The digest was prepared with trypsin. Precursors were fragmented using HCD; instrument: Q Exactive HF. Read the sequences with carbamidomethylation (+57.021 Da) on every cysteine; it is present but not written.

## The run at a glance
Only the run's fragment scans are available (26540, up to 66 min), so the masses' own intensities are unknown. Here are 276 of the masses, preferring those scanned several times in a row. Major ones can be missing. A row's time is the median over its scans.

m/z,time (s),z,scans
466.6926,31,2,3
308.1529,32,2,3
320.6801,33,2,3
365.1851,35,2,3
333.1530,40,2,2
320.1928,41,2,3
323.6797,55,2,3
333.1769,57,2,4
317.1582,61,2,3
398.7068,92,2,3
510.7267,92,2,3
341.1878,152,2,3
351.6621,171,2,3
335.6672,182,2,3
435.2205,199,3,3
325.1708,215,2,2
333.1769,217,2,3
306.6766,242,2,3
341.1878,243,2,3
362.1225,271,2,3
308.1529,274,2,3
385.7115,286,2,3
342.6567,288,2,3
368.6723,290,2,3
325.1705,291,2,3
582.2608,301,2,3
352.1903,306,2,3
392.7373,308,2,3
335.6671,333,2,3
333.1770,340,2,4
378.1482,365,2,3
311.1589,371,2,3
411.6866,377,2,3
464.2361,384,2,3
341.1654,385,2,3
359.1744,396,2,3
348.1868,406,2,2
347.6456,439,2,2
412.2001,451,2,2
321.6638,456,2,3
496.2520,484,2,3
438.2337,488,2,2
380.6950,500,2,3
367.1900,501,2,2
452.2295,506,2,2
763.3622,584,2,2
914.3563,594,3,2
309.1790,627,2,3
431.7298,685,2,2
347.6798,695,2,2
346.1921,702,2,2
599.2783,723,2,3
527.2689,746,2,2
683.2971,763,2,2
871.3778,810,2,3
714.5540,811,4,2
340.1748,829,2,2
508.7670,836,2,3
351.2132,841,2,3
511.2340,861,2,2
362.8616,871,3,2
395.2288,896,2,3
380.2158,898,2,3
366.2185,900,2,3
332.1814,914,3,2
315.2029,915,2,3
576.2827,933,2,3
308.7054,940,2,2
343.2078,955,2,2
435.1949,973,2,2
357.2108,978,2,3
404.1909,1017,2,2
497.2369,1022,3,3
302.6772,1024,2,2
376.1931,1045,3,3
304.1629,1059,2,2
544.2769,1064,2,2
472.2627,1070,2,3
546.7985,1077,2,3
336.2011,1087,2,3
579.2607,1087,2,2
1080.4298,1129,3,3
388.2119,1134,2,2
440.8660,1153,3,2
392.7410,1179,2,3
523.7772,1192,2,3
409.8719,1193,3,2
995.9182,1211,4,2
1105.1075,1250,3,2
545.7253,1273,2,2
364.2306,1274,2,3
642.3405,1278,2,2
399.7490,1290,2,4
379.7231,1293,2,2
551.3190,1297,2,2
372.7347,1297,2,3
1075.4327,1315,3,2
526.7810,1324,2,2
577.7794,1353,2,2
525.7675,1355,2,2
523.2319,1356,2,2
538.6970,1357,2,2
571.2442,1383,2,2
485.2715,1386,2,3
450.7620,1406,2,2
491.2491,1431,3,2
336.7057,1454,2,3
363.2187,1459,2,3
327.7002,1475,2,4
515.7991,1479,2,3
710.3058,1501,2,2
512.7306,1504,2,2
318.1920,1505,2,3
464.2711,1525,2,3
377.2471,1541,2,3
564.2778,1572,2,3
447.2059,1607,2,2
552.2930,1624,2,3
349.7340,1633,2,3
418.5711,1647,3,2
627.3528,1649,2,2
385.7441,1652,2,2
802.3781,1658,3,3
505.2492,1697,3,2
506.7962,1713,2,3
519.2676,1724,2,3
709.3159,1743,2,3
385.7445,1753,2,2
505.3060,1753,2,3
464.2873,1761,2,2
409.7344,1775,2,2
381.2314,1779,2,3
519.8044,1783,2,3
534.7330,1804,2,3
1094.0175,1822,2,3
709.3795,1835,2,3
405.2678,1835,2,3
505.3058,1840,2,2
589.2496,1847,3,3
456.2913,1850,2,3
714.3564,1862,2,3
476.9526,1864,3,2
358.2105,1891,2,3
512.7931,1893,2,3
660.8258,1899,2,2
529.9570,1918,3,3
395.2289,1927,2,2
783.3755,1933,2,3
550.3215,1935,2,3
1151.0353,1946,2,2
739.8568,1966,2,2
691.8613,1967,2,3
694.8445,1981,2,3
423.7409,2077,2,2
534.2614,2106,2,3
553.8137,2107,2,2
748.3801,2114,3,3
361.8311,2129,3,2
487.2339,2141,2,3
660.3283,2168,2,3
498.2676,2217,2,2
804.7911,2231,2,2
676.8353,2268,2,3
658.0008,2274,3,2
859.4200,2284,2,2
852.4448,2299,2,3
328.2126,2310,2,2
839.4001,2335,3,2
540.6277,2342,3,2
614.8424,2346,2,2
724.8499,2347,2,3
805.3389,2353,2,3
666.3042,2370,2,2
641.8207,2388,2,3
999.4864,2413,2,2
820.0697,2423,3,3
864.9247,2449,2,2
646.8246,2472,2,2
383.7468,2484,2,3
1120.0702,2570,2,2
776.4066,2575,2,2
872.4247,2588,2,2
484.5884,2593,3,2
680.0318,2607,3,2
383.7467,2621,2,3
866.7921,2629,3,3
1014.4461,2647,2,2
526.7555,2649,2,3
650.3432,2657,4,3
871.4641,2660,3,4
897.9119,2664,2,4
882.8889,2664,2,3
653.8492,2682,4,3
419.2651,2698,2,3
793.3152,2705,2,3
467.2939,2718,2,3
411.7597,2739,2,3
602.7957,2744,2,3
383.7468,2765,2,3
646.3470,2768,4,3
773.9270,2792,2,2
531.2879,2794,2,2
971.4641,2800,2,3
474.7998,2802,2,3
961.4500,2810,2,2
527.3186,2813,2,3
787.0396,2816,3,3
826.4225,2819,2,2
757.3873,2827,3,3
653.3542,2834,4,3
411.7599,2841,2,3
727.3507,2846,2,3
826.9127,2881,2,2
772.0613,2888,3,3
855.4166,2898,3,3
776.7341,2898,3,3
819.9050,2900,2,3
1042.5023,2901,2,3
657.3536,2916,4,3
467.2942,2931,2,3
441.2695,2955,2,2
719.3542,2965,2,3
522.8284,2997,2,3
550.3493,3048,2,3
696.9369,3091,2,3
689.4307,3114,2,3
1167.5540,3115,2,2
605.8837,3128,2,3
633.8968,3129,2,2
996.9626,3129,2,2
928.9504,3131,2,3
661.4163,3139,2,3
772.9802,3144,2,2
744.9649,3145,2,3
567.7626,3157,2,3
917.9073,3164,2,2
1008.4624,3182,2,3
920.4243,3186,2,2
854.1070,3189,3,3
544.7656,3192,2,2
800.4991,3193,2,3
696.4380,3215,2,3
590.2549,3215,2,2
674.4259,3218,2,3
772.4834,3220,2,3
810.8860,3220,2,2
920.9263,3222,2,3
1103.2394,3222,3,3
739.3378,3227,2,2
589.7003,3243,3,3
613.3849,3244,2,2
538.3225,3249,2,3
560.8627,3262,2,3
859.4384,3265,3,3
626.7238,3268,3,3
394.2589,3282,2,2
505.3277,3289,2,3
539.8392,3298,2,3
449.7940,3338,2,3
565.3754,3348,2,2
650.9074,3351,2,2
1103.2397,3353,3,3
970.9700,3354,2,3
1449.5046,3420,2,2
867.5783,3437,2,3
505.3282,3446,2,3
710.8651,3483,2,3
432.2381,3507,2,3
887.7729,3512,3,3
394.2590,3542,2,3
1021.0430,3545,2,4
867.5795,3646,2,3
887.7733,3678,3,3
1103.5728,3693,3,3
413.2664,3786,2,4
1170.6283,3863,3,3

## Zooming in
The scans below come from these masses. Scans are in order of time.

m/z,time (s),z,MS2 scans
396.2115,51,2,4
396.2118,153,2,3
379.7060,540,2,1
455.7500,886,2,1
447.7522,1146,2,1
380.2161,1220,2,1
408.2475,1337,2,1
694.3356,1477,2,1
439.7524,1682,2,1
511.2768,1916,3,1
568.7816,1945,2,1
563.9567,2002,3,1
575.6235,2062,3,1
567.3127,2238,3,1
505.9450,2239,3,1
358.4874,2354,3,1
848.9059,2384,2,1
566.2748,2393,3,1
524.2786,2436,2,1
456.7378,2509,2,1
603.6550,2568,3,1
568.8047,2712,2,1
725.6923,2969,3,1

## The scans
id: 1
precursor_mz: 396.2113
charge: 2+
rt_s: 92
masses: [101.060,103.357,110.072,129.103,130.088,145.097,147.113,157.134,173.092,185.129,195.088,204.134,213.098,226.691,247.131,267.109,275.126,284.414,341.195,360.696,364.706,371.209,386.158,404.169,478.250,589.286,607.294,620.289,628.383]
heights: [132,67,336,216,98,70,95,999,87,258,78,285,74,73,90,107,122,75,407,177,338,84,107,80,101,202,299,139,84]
Suggested sequence: ALEHHGK
P(correct): 0.99
Peak assignments:
157.134: a_2
341.195: y_3
110.072: imm H
607.294: y_5
204.134: y_2
185.129: b_2
129.103: y_1-H2O
589.286: y_5-H2O
360.696: y_6(2+)
275.126: internal HH
386.158: internal EHH-H2O
267.109: internal EH
478.250: y_4
130.088: y_1-NH3
147.113: y_1
247.131: internal HH-CO
404.169: internal EHH
195.088: internal HG

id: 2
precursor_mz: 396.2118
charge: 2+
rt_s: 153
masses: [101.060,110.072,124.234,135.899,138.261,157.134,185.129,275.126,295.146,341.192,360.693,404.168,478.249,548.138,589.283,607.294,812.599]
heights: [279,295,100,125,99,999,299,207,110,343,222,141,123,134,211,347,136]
Same precursor as scan 1. The peaks in common include scan 1's b_2, y_3, y_4, y_5 and y_6(2+).
Suggested sequence: ALEHHGK
P(correct): 0.95
Peak assignments:
157.134: a_2
607.294: y_5
341.192: y_3
185.129: b_2
110.072: imm H
360.693: y_6(2+)
589.283: y_5-H2O
275.126: internal HH
404.168: internal EHH
478.249: y_4
295.146: y_5-H2O(2+)

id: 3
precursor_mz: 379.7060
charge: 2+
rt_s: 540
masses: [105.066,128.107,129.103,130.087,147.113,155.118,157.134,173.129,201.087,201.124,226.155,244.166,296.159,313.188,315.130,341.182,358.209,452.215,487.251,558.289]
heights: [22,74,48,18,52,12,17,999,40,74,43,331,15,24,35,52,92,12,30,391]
Suggested sequence: SIAENPK
P(correct): 0.99
Peak assignments:
173.129: a_2
558.289: y_5
244.166: y_2
358.209: y_3
201.124: b_2
341.182: y_3-NH3
147.113: y_1
129.103: y_1-H2O
226.155: y_2-H2O
201.087: internal AE
315.130: internal AEN
487.251: y_4
130.087: y_1-NH3

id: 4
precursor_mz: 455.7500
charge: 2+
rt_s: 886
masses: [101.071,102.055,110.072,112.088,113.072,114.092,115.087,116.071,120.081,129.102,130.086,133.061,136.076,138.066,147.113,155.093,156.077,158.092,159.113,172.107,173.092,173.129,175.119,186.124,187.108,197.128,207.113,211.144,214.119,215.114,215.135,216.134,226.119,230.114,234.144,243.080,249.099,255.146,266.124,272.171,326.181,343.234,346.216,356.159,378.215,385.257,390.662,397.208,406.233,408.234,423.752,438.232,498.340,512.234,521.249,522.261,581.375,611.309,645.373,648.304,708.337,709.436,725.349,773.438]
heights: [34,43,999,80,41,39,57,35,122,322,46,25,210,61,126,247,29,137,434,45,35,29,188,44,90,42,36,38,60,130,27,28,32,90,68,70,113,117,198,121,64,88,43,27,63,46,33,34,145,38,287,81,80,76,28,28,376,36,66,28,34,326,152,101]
Suggested sequence: HQM(ox)ILPR
P(correct): 0.99
Peak assignments:
110.072: imm H
581.375: y_5-CH4SO
709.436: y_6-CH4SO
423.752: precursor-CH4SO(2+)
266.124: b_2
175.119: y_1
158.092: y_1-NH3
272.171: y_2
255.146: y_2-NH3
249.099: b_2-NH3
773.438: y_6
498.340: y_4
112.088: imm R-NH3
645.373: y_5
385.257: y_3
101.071: imm Q

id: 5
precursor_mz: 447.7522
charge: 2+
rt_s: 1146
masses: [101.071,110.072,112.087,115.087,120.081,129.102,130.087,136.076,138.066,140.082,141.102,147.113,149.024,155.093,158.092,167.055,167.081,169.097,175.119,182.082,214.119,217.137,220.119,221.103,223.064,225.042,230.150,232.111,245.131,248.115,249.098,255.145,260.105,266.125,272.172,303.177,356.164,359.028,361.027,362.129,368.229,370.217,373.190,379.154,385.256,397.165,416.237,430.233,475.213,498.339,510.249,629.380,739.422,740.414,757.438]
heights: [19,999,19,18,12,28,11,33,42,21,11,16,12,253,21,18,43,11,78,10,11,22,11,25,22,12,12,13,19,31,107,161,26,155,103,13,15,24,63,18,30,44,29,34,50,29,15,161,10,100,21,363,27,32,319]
Compared with scan 4, this peptide measures about 16.00 Da lighter. The peaks in common include that scan's b_2, y_1, y_2, y_3 and y_4. Moved by the same mass: scan 4's y_5 to 629.380, y_6 to 757.438.
Suggested sequence: HQMILPR
P(correct): 0.99
Peak assignments:
110.072: imm H
629.380: y_5
757.438: y_6
255.145: y_2-NH3
266.125: b_2
249.098: b_2-NH3
272.172: y_2
498.339: y_4
175.119: y_1
385.256: y_3
379.154: b_3-H2O
740.414: y_6-NH3
248.115: b_2-H2O
368.229: y_3-NH3
373.190: internal QMI
397.165: b_3
260.105: internal QM
217.137: internal MI-CO
158.092: y_1-NH3
510.249: b_4
112.087: imm R-NH3
101.071: imm Q
245.131: internal MI
232.111: internal QM-CO

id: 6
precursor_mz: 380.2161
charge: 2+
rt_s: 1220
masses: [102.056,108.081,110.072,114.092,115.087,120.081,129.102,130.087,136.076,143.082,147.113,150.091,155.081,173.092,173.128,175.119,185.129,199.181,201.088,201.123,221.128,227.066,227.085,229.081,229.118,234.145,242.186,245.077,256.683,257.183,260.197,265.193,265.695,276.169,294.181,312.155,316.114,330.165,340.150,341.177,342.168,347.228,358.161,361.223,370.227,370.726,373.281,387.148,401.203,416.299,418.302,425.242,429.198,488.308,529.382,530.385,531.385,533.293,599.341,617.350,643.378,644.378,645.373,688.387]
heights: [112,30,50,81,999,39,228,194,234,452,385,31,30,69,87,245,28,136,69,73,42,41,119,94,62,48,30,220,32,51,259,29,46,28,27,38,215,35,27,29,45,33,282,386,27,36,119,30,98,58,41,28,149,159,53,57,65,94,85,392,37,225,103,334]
Suggested sequence: AAEDLIK
P(correct): 0.99
Peak assignments:
115.087: a_2
143.082: b_2
617.350: y_5
147.113: y_1
688.387: y_6
358.161: internal EDL
260.197: y_2
129.102: y_1-H2O
245.077: internal ED
316.114: internal AED
130.087: y_1-NH3
488.308: y_4
429.198: internal AEDL
373.281: y_3
102.056: imm E
599.341: y_5-H2O
201.123: internal DL-CO
201.088: internal AE
173.092: internal AE-CO
229.118: internal DL
227.066: internal ED-H2O
387.148: b_4
242.186: y_2-H2O
340.150: internal EDL-H2O

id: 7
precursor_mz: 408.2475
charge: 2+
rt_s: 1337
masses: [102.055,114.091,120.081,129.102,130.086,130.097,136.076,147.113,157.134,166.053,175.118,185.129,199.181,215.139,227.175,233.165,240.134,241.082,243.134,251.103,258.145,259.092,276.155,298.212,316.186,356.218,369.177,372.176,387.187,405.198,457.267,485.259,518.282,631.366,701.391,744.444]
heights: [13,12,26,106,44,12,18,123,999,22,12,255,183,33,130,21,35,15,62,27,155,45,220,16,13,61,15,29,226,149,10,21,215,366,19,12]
Suggested sequence: AIIIEEK
P(correct): 0.99
Peak assignments:
157.134: a_2
631.366: y_5
185.129: b_2
387.187: y_3-H2O
276.155: y_2
518.282: y_4
199.181: internal II-CO
258.145: y_2-H2O
405.198: y_3
227.175: internal II
147.113: y_1
129.102: y_1-H2O
243.134: internal IE
356.218: internal IIE
259.092: internal EE
130.086: y_1-NH3
215.139: internal IE-CO
372.176: internal IEE
485.259: internal IIEE
298.212: b_3
241.082: internal EE-H2O
316.186: y_5(2+)
102.055: imm E
744.444: y_6

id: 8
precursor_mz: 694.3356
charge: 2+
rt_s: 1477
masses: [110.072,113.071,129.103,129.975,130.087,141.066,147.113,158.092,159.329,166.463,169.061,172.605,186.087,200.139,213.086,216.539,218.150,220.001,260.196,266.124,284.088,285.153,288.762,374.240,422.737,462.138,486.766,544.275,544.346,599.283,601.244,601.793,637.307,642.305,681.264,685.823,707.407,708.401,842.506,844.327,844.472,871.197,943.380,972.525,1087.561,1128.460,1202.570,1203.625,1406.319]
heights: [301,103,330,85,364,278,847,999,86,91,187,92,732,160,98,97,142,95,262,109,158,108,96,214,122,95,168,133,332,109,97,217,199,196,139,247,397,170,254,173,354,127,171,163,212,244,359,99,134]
Suggested sequence: NADDGAHYGINIK
P(correct): 0.99
Peak assignments:
158.092: a_2
147.113: y_1
186.087: b_2
707.407: y_6
130.087: y_1-NH3
1202.570: y_11
844.472: y_7
544.346: y_5
129.103: y_1-H2O
110.072: imm H
260.196: y_2
685.823: precursor-NH3(2+)
1128.460: b_11
601.793: y_11(2+)
374.240: y_3
1087.561: y_10
637.307: y_12(2+)
169.061: b_2-NH3
844.327: b_8
486.766: y_9(2+)
972.525: y_9
284.088: b_3-NH3
681.264: b_7
544.275: y_10(2+)
422.737: y_7(2+)
266.124: internal GAH

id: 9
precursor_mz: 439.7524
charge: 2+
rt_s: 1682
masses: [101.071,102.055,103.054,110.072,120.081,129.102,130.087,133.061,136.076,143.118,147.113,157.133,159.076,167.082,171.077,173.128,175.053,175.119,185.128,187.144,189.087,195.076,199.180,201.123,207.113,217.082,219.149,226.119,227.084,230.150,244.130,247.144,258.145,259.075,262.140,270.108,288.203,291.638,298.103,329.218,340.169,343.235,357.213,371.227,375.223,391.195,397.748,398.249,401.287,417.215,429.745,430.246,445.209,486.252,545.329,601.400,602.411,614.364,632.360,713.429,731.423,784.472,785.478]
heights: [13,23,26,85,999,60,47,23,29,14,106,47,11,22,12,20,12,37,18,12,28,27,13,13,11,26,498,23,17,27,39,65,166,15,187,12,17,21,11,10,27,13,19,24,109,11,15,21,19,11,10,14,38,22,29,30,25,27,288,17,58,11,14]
Suggested sequence: FVSGIIDK
P(correct): 0.99
Peak assignments:
120.081: imm F
219.149: a_2
632.360: y_6
262.140: y_2
258.145: internal SGI
375.223: y_3
147.113: y_1
247.144: b_2
129.102: y_1-H2O
731.423: y_7
130.087: y_1-NH3
244.130: y_2-H2O
545.329: y_5
371.227: internal SGII
357.213: y_3-H2O
391.195: b_4

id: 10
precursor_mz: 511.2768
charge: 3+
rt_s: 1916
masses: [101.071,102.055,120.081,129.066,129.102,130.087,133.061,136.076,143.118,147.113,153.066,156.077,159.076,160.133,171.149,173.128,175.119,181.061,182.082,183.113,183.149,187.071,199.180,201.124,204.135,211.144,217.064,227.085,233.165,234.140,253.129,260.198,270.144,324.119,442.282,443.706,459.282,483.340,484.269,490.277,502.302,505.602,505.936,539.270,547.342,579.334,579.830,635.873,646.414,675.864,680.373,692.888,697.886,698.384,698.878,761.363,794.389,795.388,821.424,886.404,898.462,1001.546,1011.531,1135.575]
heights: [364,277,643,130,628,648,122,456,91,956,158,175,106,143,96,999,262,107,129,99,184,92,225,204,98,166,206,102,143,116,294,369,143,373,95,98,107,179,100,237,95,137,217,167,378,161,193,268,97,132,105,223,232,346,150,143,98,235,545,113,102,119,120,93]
Suggested sequence: M(ox)NIRPEEVSSIIK
P(correct): 0.99
Peak assignments:
147.113: y_1
130.087: y_1-NH3
129.102: y_1-H2O
547.342: y_5
260.198: y_2
102.055: imm E
635.873: y_11(2+)
692.888: y_12(2+)
505.936: precursor-NH3(3+) iso1
579.830: y_10(2+) iso1
579.334: y_10(2+)
505.602: precursor-NH3(3+)
1001.546: y_9
886.404: b_7
443.706: b_7(2+)
646.414: y_6

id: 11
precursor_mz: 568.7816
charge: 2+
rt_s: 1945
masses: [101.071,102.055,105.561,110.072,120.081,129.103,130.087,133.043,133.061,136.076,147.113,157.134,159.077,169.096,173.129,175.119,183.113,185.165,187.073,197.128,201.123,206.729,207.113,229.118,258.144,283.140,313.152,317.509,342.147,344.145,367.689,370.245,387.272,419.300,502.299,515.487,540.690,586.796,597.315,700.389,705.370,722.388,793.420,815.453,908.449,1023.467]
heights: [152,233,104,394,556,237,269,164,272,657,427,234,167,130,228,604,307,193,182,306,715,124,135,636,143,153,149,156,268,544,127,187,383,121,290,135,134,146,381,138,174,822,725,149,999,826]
Suggested sequence: LDDAGYDLVR
P(correct): 0.99
Peak assignments:
908.449: y_8
1023.467: y_9
722.388: y_6
793.420: y_7
201.123: a_2
136.076: imm Y
229.118: b_2
175.119: y_1
344.145: b_3
387.272: y_3
502.299: y_4
370.245: y_3-NH3
187.073: internal DA
159.077: internal DA-CO

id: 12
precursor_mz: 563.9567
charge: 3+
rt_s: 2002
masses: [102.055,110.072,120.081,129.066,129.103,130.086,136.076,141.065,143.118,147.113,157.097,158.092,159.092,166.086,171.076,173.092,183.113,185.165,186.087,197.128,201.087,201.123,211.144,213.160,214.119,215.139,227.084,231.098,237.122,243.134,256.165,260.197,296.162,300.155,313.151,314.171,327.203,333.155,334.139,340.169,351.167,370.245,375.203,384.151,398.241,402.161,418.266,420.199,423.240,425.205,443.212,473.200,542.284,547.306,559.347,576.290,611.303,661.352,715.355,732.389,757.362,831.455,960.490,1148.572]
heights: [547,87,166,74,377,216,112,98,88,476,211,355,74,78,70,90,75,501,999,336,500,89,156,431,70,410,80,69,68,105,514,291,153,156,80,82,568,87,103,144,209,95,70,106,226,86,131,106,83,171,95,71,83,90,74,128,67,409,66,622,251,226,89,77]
Suggested sequence: not identified

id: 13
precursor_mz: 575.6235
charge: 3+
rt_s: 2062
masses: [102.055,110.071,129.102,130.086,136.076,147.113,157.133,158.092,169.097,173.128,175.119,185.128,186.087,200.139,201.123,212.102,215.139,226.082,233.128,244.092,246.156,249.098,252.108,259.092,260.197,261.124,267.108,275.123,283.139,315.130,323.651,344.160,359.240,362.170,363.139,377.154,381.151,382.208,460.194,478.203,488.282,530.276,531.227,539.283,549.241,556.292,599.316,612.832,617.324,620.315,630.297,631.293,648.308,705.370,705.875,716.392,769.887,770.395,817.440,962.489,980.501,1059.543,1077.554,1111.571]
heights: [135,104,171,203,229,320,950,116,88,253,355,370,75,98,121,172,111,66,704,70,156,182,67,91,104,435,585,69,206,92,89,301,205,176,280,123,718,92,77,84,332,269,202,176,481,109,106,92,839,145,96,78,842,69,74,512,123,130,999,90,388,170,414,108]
Suggested sequence: EHNPAVPYTVEEIAR
P(correct): 0.99
Peak assignments:
817.440: y_7
157.133: internal IA-CO
648.308: b_6
617.324: y_5
381.151: b_3
233.128: internal PY-CO
267.108: b_2
716.392: y_6
549.241: b_5
261.124: internal PY
1077.554: y_9
980.501: y_8
185.128: internal IA
175.119: y_1
488.282: y_4
344.160: internal PYT-H2O
363.139: b_3-H2O
530.276: y_9-H2O(2+)
173.128: internal TV-CO
136.076: imm Y
283.139: internal NPA
359.240: y_3
531.227: b_5-H2O
249.098: b_2-H2O
362.170: internal PYT
539.283: y_9(2+)
212.102: internal NP
1059.543: y_9-H2O
246.156: y_2
620.315: a_6
102.055: a_1
201.123: internal TV
158.092: y_1-NH3
599.316: y_5-H2O
110.071: imm H
630.297: b_6-H2O
382.208: internal NPAV
259.092: internal EE
962.489: y_8-H2O
169.097: internal PA
478.203: b_4
460.194: b_4-H2O
275.123: b_5(2+)
252.108: internal HN

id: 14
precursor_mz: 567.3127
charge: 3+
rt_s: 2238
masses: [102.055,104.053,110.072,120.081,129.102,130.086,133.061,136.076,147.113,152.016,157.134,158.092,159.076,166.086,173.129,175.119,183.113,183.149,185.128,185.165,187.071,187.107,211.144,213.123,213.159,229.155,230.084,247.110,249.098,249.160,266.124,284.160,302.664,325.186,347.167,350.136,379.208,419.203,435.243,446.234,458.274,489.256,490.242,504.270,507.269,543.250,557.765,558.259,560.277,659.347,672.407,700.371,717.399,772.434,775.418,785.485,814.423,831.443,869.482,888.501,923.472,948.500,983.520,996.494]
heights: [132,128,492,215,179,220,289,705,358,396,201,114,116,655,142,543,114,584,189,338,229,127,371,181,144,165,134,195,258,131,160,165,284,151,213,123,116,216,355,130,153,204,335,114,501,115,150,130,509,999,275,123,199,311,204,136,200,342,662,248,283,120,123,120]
Suggested sequence: QHIGAPLNPIVNVGDR
P(correct): 0.99
Peak assignments:
659.347: y_6
869.482: y_8
183.149: internal PL-CO
175.119: y_1
560.277: y_5
507.269: b_5
110.072: imm H
211.144: internal PL
435.243: y_8(2+)
831.443: b_8
185.165: internal IV-CO
490.242: b_5-NH3
772.434: y_7
302.664: b_6(2+)
249.098: b_2-NH3
419.203: b_4-NH3
347.167: y_3
489.256: b_5-H2O
814.423: b_8-NH3
717.399: b_7
266.124: b_2
325.186: internal PLN
213.159: internal IV
446.234: y_4
700.371: b_7-NH3
983.520: y_9
379.208: b_3
543.250: y_5-NH3
158.092: y_1-NH3

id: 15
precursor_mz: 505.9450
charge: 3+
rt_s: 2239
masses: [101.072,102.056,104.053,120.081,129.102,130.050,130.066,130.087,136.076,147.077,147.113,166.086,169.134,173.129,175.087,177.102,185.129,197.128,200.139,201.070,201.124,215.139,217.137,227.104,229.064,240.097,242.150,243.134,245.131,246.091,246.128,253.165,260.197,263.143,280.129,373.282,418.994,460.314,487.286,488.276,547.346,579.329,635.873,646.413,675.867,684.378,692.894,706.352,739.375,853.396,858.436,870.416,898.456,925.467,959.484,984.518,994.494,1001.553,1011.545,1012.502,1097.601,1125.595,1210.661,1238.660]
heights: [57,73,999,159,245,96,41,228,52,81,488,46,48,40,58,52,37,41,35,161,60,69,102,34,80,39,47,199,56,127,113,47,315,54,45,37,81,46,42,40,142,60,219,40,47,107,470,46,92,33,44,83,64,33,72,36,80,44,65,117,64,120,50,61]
Relative to scan 10, the neutral mass is about 16.00 Da lighter. The peaks in common include scan 10's y_1, y_2, y_5, y_6, y_9, y_10(2+), y_11(2+) and y_12(2+). Moved by the same mass: that scan's b_7 to 870.416.
Suggested sequence: MNIRPEEVSSIIK
P(correct): 0.99
Peak assignments:
104.053: imm M
147.113: y_1
692.894: y_12(2+)
260.197: y_2
129.102: y_1-H2O
130.087: y_1-NH3
635.873: y_11(2+)
547.346: y_5
246.091: b_2
684.378: y_12-NH3(2+)
870.416: b_7
229.064: b_2-NH3
102.056: imm E
201.124: internal SI
579.329: y_10(2+)
460.314: y_4
1001.553: y_9
173.129: internal SI-CO
646.413: y_6
373.282: y_3
984.518: y_9-NH3
227.104: internal PE
853.396: b_7-NH3

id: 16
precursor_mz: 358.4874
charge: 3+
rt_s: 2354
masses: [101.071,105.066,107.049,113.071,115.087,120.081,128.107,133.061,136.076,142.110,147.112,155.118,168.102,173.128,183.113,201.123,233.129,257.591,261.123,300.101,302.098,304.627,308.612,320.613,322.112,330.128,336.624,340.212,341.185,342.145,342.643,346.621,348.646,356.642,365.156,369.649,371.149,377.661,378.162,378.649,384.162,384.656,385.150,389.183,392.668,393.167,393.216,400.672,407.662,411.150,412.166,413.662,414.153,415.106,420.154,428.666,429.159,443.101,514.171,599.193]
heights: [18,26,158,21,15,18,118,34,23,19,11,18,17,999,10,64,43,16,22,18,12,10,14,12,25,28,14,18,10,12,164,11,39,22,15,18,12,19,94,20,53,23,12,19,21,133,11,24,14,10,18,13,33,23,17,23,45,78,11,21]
Suggested sequence: no reliable match

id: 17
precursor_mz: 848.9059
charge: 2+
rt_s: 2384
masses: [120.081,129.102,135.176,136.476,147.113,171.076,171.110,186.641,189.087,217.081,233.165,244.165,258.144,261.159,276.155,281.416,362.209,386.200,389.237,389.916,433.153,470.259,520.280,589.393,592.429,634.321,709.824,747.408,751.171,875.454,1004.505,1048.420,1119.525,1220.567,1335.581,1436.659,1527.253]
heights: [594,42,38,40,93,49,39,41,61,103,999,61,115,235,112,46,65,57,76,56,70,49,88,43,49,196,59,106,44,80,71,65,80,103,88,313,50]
Suggested sequence: FITDTDEQINMIEK
P(correct): 0.99
Peak assignments:
233.165: a_2
120.081: imm F
1436.659: y_12
261.159: b_2
634.321: y_5
258.144: y_2-H2O
276.155: y_2
747.408: y_6
1220.567: y_10
217.081: internal TD
147.113: y_1
520.280: y_4
1119.525: y_9
875.454: y_7
389.237: y_3
1004.505: y_8
433.153: internal TDTD
362.209: b_3
189.087: internal TD-CO
709.824: y_12-H2O(2+)
129.102: y_1-H2O

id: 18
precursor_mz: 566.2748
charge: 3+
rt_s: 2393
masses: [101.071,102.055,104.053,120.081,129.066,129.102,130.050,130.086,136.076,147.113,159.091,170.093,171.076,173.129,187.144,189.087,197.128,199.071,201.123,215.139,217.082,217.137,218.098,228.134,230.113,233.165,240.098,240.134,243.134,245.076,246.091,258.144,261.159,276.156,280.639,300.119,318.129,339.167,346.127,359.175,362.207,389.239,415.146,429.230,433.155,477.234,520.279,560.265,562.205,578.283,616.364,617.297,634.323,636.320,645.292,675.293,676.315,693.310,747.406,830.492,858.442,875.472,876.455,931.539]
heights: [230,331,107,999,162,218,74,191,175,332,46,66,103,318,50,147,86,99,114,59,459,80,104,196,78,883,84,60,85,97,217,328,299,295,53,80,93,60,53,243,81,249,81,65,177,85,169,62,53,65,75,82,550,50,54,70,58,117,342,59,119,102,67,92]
The same neutral mass as scan 17, in a different charge state and at about the same time. Recurring here: scan 17's b_3, y_1, y_2, y_3, y_4, y_5, y_6 and y_7.
Suggested sequence: FITDTDEQINMIEK
P(correct): 0.99
Peak assignments:
120.081: imm F
233.165: a_2
634.323: y_5
217.082: internal TD
747.406: y_6
147.113: y_1
102.055: imm E
258.144: y_2-H2O
261.159: b_2
276.156: y_2
389.239: y_3
359.175: internal INM
101.071: imm Q
129.102: y_1-H2O
246.091: internal NM
228.134: internal IN
130.086: y_1-NH3
433.155: internal TDTD
520.279: y_4
189.087: internal TD-CO
858.442: y_7-NH3
693.310: b_6
104.053: imm M
218.098: internal NM-CO
875.472: y_7
199.071: internal TD-H2O
245.076: internal DE
318.129: internal TDT
197.128: internal IT-H2O
243.134: internal IE
477.234: b_4
617.297: y_5-NH3
362.207: b_3
300.119: internal TDT-H2O
675.293: b_6-H2O
429.230: y_7-H2O(2+)
578.283: b_5
560.265: y_9(2+)
215.139: internal IT
346.127: internal TDE
187.144: internal IT-CO

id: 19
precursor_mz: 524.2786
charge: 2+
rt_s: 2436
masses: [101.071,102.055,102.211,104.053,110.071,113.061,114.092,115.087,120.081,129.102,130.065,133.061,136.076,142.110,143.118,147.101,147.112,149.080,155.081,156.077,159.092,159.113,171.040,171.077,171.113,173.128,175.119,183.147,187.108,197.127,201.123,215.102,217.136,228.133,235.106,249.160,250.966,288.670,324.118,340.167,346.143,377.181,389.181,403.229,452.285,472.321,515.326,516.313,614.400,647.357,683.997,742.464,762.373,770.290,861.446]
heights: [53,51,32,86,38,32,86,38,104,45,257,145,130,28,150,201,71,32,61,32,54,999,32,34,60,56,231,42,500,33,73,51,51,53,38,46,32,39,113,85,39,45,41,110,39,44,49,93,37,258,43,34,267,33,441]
Suggested sequence: SVVDMIVER
P(correct): 0.99
Peak assignments:
159.113: a_2
187.108: b_2
861.446: y_7
762.373: y_6
647.357: y_5
175.119: y_1
403.229: y_3
516.313: y_4
104.053: imm M
102.055: imm E
215.102: internal VD
346.143: internal VDM

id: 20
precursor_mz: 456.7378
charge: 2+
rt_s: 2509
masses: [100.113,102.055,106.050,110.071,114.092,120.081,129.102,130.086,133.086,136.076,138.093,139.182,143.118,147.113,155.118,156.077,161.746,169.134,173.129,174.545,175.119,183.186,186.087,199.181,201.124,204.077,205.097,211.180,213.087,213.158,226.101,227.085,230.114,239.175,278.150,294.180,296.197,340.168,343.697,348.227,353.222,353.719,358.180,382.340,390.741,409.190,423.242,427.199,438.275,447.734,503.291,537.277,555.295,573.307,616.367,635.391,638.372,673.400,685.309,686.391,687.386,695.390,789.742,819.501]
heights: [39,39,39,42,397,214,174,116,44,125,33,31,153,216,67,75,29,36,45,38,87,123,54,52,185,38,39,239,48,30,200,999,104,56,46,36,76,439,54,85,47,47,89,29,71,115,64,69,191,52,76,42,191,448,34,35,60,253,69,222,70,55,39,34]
Suggested sequence: unidentified

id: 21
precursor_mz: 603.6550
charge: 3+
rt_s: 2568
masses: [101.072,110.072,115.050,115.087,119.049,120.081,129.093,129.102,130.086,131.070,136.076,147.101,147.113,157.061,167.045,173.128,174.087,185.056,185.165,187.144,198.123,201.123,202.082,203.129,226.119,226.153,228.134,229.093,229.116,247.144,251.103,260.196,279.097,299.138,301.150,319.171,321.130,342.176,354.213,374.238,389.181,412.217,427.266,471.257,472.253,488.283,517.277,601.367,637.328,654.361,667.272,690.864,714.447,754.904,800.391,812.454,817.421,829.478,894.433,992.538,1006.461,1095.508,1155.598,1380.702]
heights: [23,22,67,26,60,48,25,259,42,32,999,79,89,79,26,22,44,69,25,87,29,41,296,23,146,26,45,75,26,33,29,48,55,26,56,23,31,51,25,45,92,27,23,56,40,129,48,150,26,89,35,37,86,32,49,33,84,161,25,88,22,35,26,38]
Suggested sequence: SNVKPQYYDLLNNIK
P(correct): 0.99
Peak assignments:
136.076: imm Y
202.082: b_2
129.102: y_1-H2O
829.478: y_7
601.367: y_5
226.119: internal PQ
488.283: y_4
389.181: internal PQY
654.361: b_6
147.113: y_1
992.538: y_8
714.447: y_6
817.421: b_7
229.093: internal NN
185.056: b_2-NH3
471.257: y_4-NH3
301.150: b_3
279.097: internal YD
342.176: internal LNN
800.391: b_7-NH3
517.277: internal KPQY
260.196: y_2
228.134: internal LN
374.238: y_3
174.087: a_2
130.086: y_1-NH3
201.123: internal DL-CO
1380.702: y_11
690.864: y_11(2+)
667.272: internal PQYYD
1095.508: b_9
812.454: y_7-NH3
754.904: y_12(2+)
251.103: internal YD-CO
198.123: internal PQ-CO
412.217: b_4-NH3
637.328: b_6-NH3
1155.598: y_9
229.116: internal DL
226.153: internal KP
354.213: internal KPQ
101.072: imm Q
319.171: b_6-NH3(2+)

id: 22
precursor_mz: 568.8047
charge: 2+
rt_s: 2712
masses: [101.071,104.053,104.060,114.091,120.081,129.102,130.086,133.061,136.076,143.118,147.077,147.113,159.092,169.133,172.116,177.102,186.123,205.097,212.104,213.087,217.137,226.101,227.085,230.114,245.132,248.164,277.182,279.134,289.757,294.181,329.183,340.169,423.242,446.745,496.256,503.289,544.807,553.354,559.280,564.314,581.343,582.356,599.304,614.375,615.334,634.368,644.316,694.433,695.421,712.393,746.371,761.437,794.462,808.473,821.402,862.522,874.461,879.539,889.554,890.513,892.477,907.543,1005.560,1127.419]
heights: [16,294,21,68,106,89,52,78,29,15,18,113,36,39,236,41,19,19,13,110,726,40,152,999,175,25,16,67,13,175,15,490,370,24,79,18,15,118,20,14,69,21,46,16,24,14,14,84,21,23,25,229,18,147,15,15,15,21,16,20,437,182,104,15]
Suggested sequence: no peptide assigned

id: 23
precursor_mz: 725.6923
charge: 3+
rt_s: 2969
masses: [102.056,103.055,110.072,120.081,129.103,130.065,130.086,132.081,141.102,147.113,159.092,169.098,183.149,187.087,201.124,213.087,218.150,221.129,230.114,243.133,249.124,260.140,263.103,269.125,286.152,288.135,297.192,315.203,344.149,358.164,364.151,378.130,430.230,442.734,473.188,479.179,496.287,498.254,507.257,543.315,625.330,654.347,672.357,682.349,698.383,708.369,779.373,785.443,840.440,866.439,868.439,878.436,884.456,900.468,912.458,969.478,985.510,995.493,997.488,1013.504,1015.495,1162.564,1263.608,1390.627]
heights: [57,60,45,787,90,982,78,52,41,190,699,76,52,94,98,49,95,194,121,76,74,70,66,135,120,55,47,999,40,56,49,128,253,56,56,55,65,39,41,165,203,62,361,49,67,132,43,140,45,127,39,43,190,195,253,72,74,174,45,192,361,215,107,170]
Suggested sequence: ERPIETWTFDDIEIDPAK
P(correct): 0.99
Peak assignments:
315.203: y_3
120.081: imm F
159.092: imm W
672.357: y_6
1015.495: y_9
912.458: b_7
430.230: y_4
1162.564: y_10
625.330: b_5
900.468: y_8
221.129: internal TF-CO
1013.504: b_8
147.113: y_1
995.493: b_8-H2O
1390.627: b_11
543.315: y_5
785.443: y_7
269.125: b_2-NH3
708.369: b_6-H2O
378.130: internal FDD
286.152: b_2
1263.608: y_11
201.124: y_2-NH3
218.150: y_2
129.103: y_1-H2O
130.086: y_1-NH3
169.098: internal PA
243.133: internal IE
249.124: internal TF
985.510: a_8
260.140: internal TW-CO
263.103: internal FD
496.287: b_4
654.347: y_6-H2O
102.056: a_1
473.188: internal DDIE
358.164: internal DIE
288.135: internal TW
479.179: internal TFDD
364.151: internal TFD
213.087: internal DP
297.192: y_3-H2O
997.488: y_9-H2O
141.102: internal PA-CO
507.257: b_8(2+)
498.254: b_8-H2O(2+)

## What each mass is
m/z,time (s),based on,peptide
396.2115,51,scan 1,ALEHHGK
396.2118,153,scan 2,ALEHHGK
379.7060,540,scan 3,SIAENPK
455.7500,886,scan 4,HQM(ox)ILPR
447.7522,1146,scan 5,HQMILPR
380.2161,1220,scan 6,AAEDLIK
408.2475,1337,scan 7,AIIIEEK
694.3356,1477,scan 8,NADDGAHYGINIK
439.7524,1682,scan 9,FVSGIIDK
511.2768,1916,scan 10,M(ox)NIRPEEVSSIIK
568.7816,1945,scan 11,LDDAGYDLVR
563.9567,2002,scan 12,unassigned
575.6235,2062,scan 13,EHNPAVPYTVEEIAR
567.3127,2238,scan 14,QHIGAPLNPIVNVGDR
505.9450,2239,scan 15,MNIRPEEVSSIIK
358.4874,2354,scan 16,unassigned
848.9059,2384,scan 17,FITDTDEQINMIEK
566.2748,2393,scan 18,FITDTDEQINMIEK
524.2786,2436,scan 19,SVVDMIVER
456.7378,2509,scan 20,unassigned
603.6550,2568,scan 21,SNVKPQYYDLLNNIK
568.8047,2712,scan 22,unassigned
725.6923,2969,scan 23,ERPIETWTFDDIEIDPAK